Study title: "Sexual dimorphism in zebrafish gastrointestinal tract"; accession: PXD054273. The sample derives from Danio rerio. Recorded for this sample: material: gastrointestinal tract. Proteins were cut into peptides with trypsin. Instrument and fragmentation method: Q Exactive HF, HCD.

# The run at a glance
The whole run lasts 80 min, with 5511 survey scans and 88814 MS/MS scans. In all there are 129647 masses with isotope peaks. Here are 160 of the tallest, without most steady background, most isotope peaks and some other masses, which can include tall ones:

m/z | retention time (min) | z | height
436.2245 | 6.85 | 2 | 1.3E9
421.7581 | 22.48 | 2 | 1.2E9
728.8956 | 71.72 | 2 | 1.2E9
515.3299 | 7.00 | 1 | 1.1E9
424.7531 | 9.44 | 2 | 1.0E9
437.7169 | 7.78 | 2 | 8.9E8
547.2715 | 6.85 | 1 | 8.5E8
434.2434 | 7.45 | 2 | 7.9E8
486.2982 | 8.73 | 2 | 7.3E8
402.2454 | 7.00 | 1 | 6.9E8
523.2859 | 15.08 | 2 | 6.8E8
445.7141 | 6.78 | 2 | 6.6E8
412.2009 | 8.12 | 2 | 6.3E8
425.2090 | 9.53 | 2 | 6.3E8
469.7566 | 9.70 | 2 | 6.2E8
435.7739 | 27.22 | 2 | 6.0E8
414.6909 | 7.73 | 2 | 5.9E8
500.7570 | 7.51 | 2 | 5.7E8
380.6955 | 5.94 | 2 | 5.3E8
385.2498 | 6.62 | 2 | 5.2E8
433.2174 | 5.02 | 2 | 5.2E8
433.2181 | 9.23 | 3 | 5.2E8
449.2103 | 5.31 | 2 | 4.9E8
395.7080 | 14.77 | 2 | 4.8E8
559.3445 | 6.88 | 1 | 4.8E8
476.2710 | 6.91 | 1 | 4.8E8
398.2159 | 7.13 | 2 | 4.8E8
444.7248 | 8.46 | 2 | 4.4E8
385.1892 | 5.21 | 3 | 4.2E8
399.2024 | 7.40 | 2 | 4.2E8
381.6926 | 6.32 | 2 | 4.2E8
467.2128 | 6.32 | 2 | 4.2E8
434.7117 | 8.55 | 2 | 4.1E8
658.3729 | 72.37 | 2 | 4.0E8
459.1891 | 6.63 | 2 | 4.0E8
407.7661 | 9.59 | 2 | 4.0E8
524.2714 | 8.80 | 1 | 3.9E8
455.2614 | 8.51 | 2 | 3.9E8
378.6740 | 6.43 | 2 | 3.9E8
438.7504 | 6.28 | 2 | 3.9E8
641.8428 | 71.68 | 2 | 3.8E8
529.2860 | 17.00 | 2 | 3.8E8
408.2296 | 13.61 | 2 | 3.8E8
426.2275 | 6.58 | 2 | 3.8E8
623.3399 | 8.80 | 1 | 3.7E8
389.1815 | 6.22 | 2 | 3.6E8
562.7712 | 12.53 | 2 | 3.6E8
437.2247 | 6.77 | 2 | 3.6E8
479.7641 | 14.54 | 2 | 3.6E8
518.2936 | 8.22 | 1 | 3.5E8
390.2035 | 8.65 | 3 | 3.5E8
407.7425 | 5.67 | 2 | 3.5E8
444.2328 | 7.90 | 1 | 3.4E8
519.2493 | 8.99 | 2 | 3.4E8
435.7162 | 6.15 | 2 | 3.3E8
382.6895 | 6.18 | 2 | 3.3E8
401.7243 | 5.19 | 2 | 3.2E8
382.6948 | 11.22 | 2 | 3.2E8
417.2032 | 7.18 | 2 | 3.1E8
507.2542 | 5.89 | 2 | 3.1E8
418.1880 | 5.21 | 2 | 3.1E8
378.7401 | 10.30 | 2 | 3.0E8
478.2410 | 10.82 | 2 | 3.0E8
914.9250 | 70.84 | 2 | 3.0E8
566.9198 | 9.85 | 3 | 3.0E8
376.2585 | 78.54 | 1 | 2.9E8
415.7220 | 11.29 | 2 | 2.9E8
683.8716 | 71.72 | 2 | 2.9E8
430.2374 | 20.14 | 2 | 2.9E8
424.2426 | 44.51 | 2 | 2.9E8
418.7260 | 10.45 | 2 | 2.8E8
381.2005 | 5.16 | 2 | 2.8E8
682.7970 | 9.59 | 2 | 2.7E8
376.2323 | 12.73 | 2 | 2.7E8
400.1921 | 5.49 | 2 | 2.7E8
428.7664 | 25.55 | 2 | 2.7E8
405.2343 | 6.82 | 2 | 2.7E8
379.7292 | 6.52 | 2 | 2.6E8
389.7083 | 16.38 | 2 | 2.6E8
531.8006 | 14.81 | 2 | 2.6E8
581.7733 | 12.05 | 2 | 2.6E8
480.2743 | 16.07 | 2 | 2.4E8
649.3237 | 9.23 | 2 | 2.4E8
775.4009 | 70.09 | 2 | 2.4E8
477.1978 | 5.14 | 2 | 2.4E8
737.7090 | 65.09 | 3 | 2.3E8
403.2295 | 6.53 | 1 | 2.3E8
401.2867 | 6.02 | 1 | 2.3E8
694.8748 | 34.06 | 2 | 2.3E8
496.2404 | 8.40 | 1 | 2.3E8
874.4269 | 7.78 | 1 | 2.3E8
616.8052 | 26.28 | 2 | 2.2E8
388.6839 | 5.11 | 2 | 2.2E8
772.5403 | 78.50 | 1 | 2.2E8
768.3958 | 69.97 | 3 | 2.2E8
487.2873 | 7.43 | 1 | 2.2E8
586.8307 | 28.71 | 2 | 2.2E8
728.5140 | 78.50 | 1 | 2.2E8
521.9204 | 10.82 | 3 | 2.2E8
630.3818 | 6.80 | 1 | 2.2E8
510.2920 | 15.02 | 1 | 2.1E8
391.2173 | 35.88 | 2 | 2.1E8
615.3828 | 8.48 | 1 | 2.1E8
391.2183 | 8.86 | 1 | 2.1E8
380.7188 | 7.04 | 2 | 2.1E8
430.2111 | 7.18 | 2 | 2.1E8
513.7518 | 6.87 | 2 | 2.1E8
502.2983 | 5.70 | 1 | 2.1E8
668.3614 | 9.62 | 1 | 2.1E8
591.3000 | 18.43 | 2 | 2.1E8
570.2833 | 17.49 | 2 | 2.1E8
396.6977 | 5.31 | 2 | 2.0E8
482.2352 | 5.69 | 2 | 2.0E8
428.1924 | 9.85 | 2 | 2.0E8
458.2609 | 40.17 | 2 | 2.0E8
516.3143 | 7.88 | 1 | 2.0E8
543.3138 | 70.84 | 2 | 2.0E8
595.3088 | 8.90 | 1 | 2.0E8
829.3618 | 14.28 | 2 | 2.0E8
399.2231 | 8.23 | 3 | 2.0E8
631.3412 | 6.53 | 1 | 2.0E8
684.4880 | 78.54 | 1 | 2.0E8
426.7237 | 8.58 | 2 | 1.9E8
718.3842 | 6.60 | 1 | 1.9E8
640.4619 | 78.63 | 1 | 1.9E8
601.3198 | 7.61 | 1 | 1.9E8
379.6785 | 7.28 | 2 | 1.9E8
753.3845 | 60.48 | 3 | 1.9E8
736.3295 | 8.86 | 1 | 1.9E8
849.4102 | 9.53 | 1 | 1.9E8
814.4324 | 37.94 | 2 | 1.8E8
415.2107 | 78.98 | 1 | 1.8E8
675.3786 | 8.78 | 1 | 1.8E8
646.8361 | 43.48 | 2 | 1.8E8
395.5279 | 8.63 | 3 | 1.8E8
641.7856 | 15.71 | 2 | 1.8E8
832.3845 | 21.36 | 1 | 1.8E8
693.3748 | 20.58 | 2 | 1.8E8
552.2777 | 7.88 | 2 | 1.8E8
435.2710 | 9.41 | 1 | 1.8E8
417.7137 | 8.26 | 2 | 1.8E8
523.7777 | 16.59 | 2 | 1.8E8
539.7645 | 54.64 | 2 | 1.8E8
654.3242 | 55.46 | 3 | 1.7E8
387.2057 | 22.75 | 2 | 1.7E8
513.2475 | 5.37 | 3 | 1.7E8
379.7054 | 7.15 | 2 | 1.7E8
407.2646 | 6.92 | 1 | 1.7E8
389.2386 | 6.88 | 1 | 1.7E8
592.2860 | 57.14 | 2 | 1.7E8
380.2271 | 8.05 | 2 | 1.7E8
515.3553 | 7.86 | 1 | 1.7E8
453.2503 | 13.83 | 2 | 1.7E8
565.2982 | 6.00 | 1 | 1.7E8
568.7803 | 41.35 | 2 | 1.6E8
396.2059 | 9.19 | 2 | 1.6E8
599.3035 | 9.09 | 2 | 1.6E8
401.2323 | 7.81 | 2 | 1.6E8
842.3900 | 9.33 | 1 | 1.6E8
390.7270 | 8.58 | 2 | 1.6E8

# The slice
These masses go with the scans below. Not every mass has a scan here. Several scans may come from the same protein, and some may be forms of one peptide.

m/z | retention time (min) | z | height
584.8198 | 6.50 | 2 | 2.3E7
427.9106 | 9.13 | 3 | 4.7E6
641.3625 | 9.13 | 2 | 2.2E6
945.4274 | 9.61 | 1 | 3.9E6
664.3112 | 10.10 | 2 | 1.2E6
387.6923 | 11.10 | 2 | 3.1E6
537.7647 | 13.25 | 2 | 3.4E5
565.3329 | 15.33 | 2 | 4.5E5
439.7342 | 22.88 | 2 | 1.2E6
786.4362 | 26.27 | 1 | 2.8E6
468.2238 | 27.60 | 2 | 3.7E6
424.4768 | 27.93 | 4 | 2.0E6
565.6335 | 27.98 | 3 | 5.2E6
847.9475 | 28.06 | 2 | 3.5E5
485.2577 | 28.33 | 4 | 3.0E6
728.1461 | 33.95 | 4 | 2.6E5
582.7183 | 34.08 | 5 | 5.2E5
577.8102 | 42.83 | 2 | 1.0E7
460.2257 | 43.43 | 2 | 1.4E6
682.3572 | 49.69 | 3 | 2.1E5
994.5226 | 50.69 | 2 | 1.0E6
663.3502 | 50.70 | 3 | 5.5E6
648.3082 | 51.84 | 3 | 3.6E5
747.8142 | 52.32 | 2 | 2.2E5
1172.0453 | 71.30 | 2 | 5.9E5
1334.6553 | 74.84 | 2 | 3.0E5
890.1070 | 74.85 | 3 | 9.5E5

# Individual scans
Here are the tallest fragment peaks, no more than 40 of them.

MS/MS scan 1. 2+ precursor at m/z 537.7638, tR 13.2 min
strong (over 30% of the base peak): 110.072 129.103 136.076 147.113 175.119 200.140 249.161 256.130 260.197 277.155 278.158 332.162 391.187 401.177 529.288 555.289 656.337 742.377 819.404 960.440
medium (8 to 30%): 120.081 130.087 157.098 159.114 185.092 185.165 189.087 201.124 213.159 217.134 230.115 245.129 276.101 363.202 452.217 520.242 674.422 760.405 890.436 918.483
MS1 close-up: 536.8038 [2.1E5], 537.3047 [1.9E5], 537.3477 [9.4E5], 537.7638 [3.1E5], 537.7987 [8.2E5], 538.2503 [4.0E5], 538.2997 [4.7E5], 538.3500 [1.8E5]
Ion assignments: 136.076: Imm-Y | 157.098: a2 | 175.119: y1 | 185.092: b2 | 256.130: b3 | 332.162: int(PAY) | 520.242: b5 | 555.289: y5 | 656.337: y6 | 819.404: y7 | 890.436: y8
First choice: SPAYTPPEGR - confident, 99%

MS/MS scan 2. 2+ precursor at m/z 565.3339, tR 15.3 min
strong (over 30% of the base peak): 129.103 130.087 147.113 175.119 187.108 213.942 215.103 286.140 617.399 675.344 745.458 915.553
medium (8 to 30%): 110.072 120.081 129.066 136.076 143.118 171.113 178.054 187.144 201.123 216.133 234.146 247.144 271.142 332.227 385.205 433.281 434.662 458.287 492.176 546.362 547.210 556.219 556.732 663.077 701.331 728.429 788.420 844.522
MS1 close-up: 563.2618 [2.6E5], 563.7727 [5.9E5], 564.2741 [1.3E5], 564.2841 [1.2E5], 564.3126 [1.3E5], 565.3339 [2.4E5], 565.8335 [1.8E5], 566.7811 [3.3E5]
Ion assignments: 129.103: y1-H2O | 130.087: y1-NH3 | 143.118: int(VA-CO) | 147.113: y1 | 171.113: int(VA) | 187.108: a2 | 215.103: b2 | 286.140: b3 | 332.227: y2 | 385.205: b4 | 433.281: y3 | 458.287: y8 2+ | 546.362: y4 | 617.399: y5 | 728.429: y6-NH3 | 745.458: y6 | 844.522: y7 | 915.553: y8
First choice: DVAVQALTK(cam)K - probable, 90%

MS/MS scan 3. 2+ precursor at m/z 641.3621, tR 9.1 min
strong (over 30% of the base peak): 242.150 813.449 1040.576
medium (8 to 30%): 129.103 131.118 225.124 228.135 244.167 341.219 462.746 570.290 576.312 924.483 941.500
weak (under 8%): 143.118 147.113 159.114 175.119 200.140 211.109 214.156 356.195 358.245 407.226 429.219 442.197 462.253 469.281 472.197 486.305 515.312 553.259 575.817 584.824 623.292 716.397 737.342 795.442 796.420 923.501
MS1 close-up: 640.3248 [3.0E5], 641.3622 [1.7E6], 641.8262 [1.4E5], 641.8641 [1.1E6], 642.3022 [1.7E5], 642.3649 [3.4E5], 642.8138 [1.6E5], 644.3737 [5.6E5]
Ion assignments: 129.103: y1-H2O | 147.113: y1 | 200.140: int(QV-CO) | 214.156: a2 | 225.124: b2-NH3 | 228.135: int(QV) | 242.150: b2 | 244.167: y2 | 341.219: b3 | 356.195: int(QVQ) | 407.226: y7 2+ | 442.197: int(PTEN) | 462.253: y8-H2O 2+ | 462.746: y8-NH3 2+ | 469.281: b4 | 486.305: y4 | 570.290: int(PTENK) | 575.817: y10-H2O 2+ | 576.312: y10-NH3 2+ | 584.824: y10 2+ | 716.397: y6 | 795.442: y7-H2O | 796.420: b7 | 813.449: y7 | 923.501: y8-H2O | 924.483: y8-NH3 | 941.500: y8 | 1040.576: y9
First choice: IQVQPTENKPK - confident, 99%

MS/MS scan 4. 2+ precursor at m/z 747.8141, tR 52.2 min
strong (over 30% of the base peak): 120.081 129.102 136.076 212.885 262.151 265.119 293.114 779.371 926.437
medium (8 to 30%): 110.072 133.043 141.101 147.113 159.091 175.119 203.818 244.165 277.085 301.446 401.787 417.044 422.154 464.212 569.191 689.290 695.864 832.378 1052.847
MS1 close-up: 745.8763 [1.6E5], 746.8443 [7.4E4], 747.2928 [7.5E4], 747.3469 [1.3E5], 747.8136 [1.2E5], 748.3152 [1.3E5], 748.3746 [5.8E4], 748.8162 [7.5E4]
Ion assignments: 120.081: Imm-F | 136.076: Imm-Y | 175.119: y1 | 262.151: y2 | 265.119: a2 | 277.085: int(EM(ox)) | 293.114: b2 | 422.154: b3 | 464.212: y4 | 569.191: b4 | 779.371: y7 | 926.437: y8
First choice: YEEM(ox)FPAFSDSR - confident, 99%

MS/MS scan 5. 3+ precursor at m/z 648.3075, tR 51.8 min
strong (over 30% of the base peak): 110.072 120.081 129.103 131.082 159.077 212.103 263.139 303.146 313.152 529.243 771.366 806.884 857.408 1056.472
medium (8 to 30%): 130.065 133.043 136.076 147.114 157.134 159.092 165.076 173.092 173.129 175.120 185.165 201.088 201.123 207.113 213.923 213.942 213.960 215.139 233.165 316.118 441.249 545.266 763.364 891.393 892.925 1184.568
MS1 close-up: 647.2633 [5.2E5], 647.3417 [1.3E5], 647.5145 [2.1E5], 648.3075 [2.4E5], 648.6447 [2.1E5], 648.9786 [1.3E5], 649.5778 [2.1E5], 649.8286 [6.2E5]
Ion assignments: 110.072: Imm-H | 120.081: Imm-F | 131.082: a2 | 159.077: b2 | 173.092: int(AT) | 201.088: int(AE) | 212.103: b3-H2O | 303.146: y2 | 313.152: b4-H2O | 529.243: y4 | 771.366: y13 2+ | 806.884: y14 2+ | 857.408: y15 2+ | 892.925: y16 2+ | 1056.472: y9 | 1184.568: y10
First choice: ASATAEDIKGDLQNPEHF - probable, 90%

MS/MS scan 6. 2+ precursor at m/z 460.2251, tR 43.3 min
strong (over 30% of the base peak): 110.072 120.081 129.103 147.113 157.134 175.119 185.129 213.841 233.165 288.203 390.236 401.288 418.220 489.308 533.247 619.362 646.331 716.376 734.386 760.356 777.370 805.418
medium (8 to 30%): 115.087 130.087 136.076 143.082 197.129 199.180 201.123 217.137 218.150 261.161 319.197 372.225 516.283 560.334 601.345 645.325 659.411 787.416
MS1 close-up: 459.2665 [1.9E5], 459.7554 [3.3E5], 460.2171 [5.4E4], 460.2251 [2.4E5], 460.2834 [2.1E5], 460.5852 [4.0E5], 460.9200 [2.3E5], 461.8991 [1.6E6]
Ion assignments: 115.087: a2 | 143.082: b2 | 175.119: y1 | 418.220: y3 | 533.247: y4 | 646.331: y5 | 777.370: y6
First choice: AAMLDGWR - confident, 99%

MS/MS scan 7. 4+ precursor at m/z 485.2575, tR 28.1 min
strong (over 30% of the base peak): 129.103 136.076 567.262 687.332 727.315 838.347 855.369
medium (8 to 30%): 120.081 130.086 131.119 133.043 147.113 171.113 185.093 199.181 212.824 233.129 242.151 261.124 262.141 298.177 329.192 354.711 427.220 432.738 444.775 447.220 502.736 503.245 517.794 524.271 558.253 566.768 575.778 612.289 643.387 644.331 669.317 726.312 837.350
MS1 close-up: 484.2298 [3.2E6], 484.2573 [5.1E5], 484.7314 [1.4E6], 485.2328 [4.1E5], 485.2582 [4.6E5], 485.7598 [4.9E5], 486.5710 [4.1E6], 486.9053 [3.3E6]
Ion assignments: 129.103: y1-H2O | 130.086: y1-NH3 | 136.076: Imm-Y | 147.113: y1 | 432.738: y8 2+ | 517.794: y10 2+ | 644.331: b6
First choice: DKLASEPYGITTAHHLGK - possible, 60%

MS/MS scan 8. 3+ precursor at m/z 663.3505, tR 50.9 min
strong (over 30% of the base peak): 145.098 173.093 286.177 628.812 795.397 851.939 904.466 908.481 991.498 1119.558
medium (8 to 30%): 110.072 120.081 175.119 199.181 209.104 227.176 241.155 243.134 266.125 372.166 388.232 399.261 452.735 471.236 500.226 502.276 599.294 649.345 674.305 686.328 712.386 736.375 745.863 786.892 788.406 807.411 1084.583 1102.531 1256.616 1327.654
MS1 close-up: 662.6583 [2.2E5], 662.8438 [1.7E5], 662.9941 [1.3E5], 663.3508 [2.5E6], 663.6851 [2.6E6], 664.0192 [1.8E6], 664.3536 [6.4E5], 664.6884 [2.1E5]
Ion assignments: 110.072: Imm-H | 120.081: Imm-F | 145.098: a2 | 173.093: b2 | 175.119: y1 | 199.181: int(LI-CO) | 209.104: int(AH) | 227.176: int(LI) | 266.125: int(HQ) | 286.177: b3 | 372.166: int(YAH) | 388.232: y4 | 399.261: b4 | 452.735: y9 2+ | 471.236: int(VYAH) | 500.226: int(YAHQ) | 502.276: y5 | 628.812: y12 2+ | 649.345: y6 | 736.375: y7 | 745.863: y14 2+ | 795.397: y15 2+ | 807.411: y8 | 851.939: y16 2+ | 904.466: y9 | 908.481: y17 2+ | 991.498: y10 | 1084.583: b10 | 1102.531: y11-NH3 | 1119.558: y11 | 1256.616: y12 | 1327.654: y13
First choice: TALIVYAHQSPASFNAAAR - confident, 99%

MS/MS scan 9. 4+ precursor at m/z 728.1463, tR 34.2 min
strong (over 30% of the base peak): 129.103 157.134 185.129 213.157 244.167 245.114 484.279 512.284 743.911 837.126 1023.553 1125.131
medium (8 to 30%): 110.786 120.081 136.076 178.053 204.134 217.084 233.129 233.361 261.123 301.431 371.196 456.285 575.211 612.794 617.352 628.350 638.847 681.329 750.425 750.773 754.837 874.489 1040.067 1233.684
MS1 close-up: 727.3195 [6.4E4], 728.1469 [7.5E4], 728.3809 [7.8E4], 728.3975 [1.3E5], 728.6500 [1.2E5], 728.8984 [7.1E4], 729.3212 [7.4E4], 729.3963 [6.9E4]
Ion assignments: 129.103: y1-H2O | 136.076: Imm-Y | 157.134: a2 | 185.129: b2 | 217.084: int(SE) | 233.129: int(PY-CO) | 244.167: y2 | 261.123: int(PY) | 456.285: y4-NH3 | 512.284: y9 2+ | 617.352: y11 2+ | 750.425: y21 3+ | 837.126: y23 3+ | 1023.553: y9 | 1040.067: y19 2+ | 1125.131: y21 2+ | 1233.684: y11
First choice: LASEPYGITTAHHLGKPLPPNNQTKPK - probable, 90%

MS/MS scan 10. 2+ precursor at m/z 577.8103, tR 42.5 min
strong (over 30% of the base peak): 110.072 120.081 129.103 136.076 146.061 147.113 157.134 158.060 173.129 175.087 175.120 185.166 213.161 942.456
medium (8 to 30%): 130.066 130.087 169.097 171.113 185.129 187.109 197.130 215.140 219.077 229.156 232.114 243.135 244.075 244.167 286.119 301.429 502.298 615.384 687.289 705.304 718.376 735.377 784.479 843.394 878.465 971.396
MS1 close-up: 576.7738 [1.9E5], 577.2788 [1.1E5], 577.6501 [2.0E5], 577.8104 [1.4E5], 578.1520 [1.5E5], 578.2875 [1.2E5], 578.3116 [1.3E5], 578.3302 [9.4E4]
Ion assignments: 129.103: y1-H2O | 130.087: y1-NH3 | 136.076: Imm-Y | 147.113: y1 | 185.166: a2 | 213.161: b2 | 843.394: y7 | 878.465: y8-CH4SO | 942.456: y8
First choice: VLVSDLYAM(ox)K - probable, 90%

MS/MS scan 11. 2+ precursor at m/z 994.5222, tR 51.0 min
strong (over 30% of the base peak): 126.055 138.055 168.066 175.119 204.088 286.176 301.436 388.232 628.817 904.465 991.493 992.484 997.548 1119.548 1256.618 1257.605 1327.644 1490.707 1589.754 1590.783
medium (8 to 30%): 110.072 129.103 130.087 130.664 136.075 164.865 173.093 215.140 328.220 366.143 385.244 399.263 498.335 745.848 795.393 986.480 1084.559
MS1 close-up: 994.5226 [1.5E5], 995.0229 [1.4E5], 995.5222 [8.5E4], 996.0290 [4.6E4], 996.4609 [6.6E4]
Same neutral mass as scan 8, in a different charge state and at about the same time. The peaks in common include scan 8's y9, y10, y11, y12, y12 2+, y13, y14 2+ and y15 2+.
Ion assignments: 110.072: Imm-H | 136.075: Imm-Y | 173.093: b2 | 175.119: y1 | 286.176: b3 | 388.232: y4 | 399.263: b4 | 498.335: b5 | 628.817: y12 2+ | 745.848: y14 2+ | 795.393: y15 2+ | 904.465: y9 | 991.493: y10 | 997.548: b9 | 1084.559: b10 | 1119.548: y11 | 1256.618: y12 | 1327.644: y13 | 1490.707: y14 | 1589.754: y15
First choice: TALIVYAHQSPASFNAAAR - confident, 99%

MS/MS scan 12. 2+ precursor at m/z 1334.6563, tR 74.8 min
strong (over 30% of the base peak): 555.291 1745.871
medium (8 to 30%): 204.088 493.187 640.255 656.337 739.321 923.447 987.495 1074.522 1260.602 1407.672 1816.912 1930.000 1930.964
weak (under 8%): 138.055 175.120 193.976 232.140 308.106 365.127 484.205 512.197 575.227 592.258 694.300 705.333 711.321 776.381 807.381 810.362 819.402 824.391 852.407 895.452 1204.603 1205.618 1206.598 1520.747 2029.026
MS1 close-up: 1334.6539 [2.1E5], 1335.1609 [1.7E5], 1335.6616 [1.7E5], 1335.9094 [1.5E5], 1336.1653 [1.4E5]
Relative to scan 1, the neutral mass is about 1593.79 Da heavier. Shared peaks include scan 1's y1, y5, y6 and y7.
Ion assignments: 175.120: y1 | 232.140: y2 | 308.106: b2 | 365.127: b3 | 484.205: a4 | 493.187: int(C(cam)GFQ) | 512.197: b4 | 555.291: y5 | 640.255: b5 | 656.337: y6 | 739.321: b6 | 819.402: y7 | 852.407: b7 | 895.452: a8 | 923.447: b8 | 987.495: y9 | 1074.522: y10 | 1260.602: y11 | 1407.672: y12 | 1520.747: y13 | 1745.871: y15 | 1816.912: y16 | 1930.000: y17
First choice: FC(cam)GFQVLAPQIFWSPAYTPPEGR - confident, 99%

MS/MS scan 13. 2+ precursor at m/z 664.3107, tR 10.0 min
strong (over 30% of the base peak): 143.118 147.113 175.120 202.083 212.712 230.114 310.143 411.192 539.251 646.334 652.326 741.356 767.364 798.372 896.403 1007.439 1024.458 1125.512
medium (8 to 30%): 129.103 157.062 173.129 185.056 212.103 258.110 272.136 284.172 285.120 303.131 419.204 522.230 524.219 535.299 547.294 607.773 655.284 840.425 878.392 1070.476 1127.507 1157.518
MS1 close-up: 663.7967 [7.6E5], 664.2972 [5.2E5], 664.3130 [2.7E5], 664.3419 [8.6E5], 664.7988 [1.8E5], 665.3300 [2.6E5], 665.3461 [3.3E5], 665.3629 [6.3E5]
Ion assignments: 129.103: y1-H2O | 147.113: y1 | 173.129: a2 | 284.172: y2 | 607.773: y10 2+ | 741.356: y6 | 840.425: y7 | 1127.507: y9
First choice: LSD(cam)DVAEEQHK - unlikely, 15%; alternatively LSDD(cam)VAEEQHK - unlikely, 15%
Same sequence; the site is what is uncertain.

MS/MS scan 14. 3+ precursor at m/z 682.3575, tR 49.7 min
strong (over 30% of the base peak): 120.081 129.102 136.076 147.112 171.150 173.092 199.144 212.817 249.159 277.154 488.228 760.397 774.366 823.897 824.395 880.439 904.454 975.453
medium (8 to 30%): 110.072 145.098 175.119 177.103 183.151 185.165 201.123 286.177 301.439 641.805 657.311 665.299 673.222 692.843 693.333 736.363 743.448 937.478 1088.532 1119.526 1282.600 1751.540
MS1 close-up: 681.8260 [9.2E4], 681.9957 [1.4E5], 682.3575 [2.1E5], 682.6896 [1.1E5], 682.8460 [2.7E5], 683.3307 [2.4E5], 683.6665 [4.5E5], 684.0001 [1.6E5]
Compared with scan 11, the neutral mass is about 57.02 Da heavier. Shared peaks include scan 11's b2, b3, y1, y9 and y11. Moved by the same mass, divided by the ion's charge: scan 11's y12 2+ to 657.311, y14 2+ to 774.366, y15 2+ to 823.897.
Ion assignments: 110.072: Imm-H | 120.081: Imm-F | 136.076: Imm-Y | 145.098: a2 | 173.092: b2 | 175.119: y1 | 286.177: b3 | 657.311: y12 2+ | 692.843: y13 2+ | 736.363: y7 | 774.366: y14 2+ | 823.897: y15 2+ | 824.395: y15 2+ iso1 | 880.439: y16 2+ | 904.454: y9 | 1119.526: y11
First choice: TALIVYAH(cam)QSPASFNAAAR - likely, 70%

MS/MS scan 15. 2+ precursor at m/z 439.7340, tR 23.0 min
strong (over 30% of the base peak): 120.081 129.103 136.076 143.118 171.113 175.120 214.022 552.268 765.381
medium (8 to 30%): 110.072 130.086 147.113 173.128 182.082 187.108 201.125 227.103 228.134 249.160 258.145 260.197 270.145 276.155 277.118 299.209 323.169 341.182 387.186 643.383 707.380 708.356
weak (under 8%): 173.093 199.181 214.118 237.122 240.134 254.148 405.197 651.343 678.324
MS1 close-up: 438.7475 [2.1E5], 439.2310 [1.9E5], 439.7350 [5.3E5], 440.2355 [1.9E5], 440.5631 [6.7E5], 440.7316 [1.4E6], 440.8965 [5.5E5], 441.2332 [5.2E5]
Ion assignments: 120.081: Imm-F | 129.103: y1-H2O | 130.086: y1-NH3 | 143.118: a2 | 147.113: y1 | 171.113: b2 | 214.118: int(GGV) | 228.134: b3 | 258.145: y2-H2O | 276.155: y2 | 277.118: int(FE) | 387.186: y3-H2O | 405.197: y3 | 552.268: y4 | 651.343: y5 | 708.356: y6 | 765.381: y7
First choice: LGGVFEEK - confident, 99%

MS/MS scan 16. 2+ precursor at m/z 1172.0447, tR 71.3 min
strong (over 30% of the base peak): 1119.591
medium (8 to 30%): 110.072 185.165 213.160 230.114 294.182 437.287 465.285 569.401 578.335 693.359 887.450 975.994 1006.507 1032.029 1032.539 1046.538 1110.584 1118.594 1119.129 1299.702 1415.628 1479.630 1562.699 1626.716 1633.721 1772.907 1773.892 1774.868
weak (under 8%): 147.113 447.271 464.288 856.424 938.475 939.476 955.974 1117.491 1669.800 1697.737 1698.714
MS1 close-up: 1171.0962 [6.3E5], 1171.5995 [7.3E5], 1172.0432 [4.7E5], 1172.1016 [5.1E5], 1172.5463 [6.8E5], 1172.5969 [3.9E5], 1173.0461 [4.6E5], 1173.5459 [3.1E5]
Ion assignments: 147.113: y1 | 185.165: a2 | 213.160: b2 | 294.182: y2 | 464.288: y4 | 578.335: y5 | 693.359: y6 | 856.424: y7 | 1117.491: y9 | 1415.628: y12-CH4SO | 1479.630: y12 | 1562.699: y13-CH4SO | 1633.721: b14-NH3 | 1697.737: y14
First choice: VLTQGFAFSM(ox)QNM(ox)YDNGIFK - confident, 99%

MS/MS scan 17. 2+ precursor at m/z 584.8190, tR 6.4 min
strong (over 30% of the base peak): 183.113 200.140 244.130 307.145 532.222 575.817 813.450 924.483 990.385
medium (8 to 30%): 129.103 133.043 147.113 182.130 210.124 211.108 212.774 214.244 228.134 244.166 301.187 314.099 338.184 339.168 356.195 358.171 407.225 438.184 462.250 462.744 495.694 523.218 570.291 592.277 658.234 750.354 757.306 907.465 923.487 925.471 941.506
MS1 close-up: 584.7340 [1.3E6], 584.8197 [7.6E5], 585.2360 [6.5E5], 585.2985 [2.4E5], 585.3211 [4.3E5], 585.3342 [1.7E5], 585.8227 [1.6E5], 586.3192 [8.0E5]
Compared with scan 3, this peptide measures about 113.09 Da lighter. Shared peaks include that scan's y1, y2, y7, y7 2+ and y8. Moved by the same mass: scan 3's b3 to 228.134 (b2 here), b4 to 356.195 (b3 here).
Ion assignments: 129.103: y1-H2O | 147.113: y1 | 200.140: a2 | 210.124: b2-H2O | 211.108: b2-NH3 | 228.134: b2 | 244.166: y2 | 338.184: b3-H2O | 339.168: b3-NH3 | 356.195: b3 | 407.225: y7 2+ | 462.250: y8-H2O 2+ | 462.744: y8-NH3 2+ | 570.291: int(PTENK) | 575.817: parent-H2O 2+ | 813.450: y7 | 907.465: b8-H2O | 923.487: y8-H2O | 924.483: y8-NH3 | 925.471: b8 | 941.506: y8
First choice: QVQPTENKPK - likely, 75%

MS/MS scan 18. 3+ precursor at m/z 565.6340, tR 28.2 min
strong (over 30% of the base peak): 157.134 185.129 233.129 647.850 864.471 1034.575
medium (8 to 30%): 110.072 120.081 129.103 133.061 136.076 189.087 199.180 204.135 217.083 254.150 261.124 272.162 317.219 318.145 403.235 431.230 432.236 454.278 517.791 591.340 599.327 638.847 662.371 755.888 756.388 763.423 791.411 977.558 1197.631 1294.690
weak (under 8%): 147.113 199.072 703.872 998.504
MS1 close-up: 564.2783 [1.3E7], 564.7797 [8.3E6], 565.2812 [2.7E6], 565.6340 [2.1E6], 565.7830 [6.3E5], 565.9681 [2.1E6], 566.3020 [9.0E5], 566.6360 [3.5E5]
Ion assignments: 110.072: Imm-H | 129.103: y1-H2O | 136.076: Imm-Y | 147.113: y1 | 157.134: a2 | 185.129: b2 | 189.087: int(SE-CO) | 199.072: int(SE-H2O) | 204.135: y2 | 217.083: int(SE) | 233.129: int(PY-CO) | 254.150: b3-H2O | 261.124: int(PY) | 272.162: b3 | 317.219: y3 | 318.145: int(PYG) | 431.230: int(PYGI) | 454.278: y4 | 517.791: y10 2+ | 591.340: y5 | 599.327: y11 2+ | 638.847: y12-H2O 2+ | 647.850: y12 2+ | 662.371: y6 | 755.888: y14 2+ | 756.388: y14 2+ iso1 | 763.423: y7 | 791.411: y15 2+ | 864.471: y8 | 977.558: y9 | 1034.575: y10 | 1197.631: y11 | 1294.690: y12
First choice: LASEPYGITTAHHLGK - confident, 99%

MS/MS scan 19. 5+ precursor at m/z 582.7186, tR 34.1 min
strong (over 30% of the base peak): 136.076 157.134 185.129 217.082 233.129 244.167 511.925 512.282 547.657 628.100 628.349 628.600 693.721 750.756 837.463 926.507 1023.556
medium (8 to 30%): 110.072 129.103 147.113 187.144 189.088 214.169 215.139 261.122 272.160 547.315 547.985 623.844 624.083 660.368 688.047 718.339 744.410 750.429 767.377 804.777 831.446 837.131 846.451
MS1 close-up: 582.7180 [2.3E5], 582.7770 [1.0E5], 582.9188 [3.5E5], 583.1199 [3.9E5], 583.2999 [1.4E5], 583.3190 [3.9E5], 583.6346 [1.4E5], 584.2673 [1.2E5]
The same neutral mass as scan 9, in a different charge state and at about the same time. The peaks in common include that scan's b2, y2, y9, y9 2+, y21 3+ and y23 3+.
Ion assignments: 110.072: Imm-H | 129.103: y1-H2O | 136.076: Imm-Y | 147.113: y1 | 157.134: a2 | 185.129: b2 | 187.144: int(IT-CO) | 189.088: int(SE-CO) | 215.139: int(IT) | 217.082: int(SE) | 233.129: int(PY-CO) | 244.167: y2 | 261.122: int(PY) | 272.160: b3 | 512.282: y9 2+ | 693.721: y19 3+ | 718.339: b7 | 750.429: y21 3+ | 804.777: y22 3+ | 837.131: y23 3+ | 837.463: y23 3+ iso1 | 926.507: y8 | 1023.556: y9
First choice: LASEPYGITTAHHLGKPLPPNNQTKPK - probable, 90%

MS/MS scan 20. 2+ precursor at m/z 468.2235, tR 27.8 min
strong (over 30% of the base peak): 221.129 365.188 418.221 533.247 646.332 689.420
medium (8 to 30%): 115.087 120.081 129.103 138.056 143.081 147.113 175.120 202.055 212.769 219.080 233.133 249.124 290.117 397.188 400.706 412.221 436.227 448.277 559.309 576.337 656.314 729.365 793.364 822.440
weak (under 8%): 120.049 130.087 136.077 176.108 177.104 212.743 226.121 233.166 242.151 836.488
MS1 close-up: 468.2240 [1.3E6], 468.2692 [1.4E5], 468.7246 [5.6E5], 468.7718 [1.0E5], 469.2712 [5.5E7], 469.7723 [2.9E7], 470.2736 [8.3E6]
Against scan 6, the neutral mass is about 16.00 Da heavier. Recurring here: that scan's b2, y1, y3, y4 and y5. Moved by the same mass: that scan's y6 to 793.364.
Ion assignments: 115.087: a2 | 143.081: b2 | 175.120: y1 | 226.121: b3-CH4SO | 290.117: b3 | 365.188: y6-CH4SO 2+ | 397.188: y6 2+ | 418.221: y3 | 436.227: parent-CH4SO 2+ | 533.247: y4 | 646.332: y5 | 729.365: y6-CH4SO | 793.364: y6
First choice: AAM(ox)LDGWR - confident, 99%

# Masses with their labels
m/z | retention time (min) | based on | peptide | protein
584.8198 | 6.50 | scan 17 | QVQPTENKPK (uncertain) | rab11a, if the peptide is right
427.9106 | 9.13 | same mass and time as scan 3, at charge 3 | IQVQPTENKPK | rab11a
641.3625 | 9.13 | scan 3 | IQVQPTENKPK | rab11a
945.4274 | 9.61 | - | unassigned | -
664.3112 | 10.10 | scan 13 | LSD(cam)DVAEEQHK (only a guess) | nqo1, if the peptide is right
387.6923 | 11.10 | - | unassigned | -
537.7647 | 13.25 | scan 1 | SPAYTPPEGR | nqo1
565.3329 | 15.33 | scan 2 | DVAVQALTK(cam)K | nqo1
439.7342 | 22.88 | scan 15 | LGGVFEEK | nqo1
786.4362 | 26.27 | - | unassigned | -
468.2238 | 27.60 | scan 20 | AAM(ox)LDGWR | nqo1
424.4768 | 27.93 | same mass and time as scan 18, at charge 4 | LASEPYGITTAHHLGK | nqo1
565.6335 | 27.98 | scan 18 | LASEPYGITTAHHLGK | nqo1
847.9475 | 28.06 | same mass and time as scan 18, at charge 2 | LASEPYGITTAHHLGK | nqo1
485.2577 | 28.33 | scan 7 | DKLASEPYGITTAHHLGK (uncertain) | nqo1, if the peptide is right
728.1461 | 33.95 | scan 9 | LASEPYGITTAHHLGKPLPPNNQTKPK | nqo1
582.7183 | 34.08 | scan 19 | LASEPYGITTAHHLGKPLPPNNQTKPK | nqo1
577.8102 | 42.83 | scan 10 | VLVSDLYAM(ox)K | nqo1
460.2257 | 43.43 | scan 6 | AAMLDGWR | nqo1
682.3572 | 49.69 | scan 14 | TALIVYAH(cam)QSPASFNAAAR (uncertain) | nqo1, if the peptide is right
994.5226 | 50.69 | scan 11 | TALIVYAHQSPASFNAAAR | nqo1
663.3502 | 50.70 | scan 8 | TALIVYAHQSPASFNAAAR | nqo1
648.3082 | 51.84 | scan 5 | ASATAEDIKGDLQNPEHF | nqo1
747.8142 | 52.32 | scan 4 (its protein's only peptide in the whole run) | YEEM(ox)FPAFSDSR | napbb (rests on one peptide)
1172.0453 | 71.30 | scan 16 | VLTQGFAFSM(ox)QNM(ox)YDNGIFK | nqo1
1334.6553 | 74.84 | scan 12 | FC(cam)GFQVLAPQIFWSPAYTPPEGR | nqo1
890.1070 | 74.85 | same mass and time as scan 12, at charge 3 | FC(cam)GFQVLAPQIFWSPAYTPPEGR | nqo1

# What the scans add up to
- Scans 1, 2, 5, 6, 8, 9, 10, 11, 12, 15, 16, 18, 19 and 20: 11 peptides of NAD(P)H dehydrogenase [quinone] 1 (nqo1, A0A2R8PW65). These scans cover residues 5-33, 37-46, 49-66, 134-153, 193-223, 226-233 and 261-287 of its 289 residues. Scans 7, 13 and 14 may belong here too.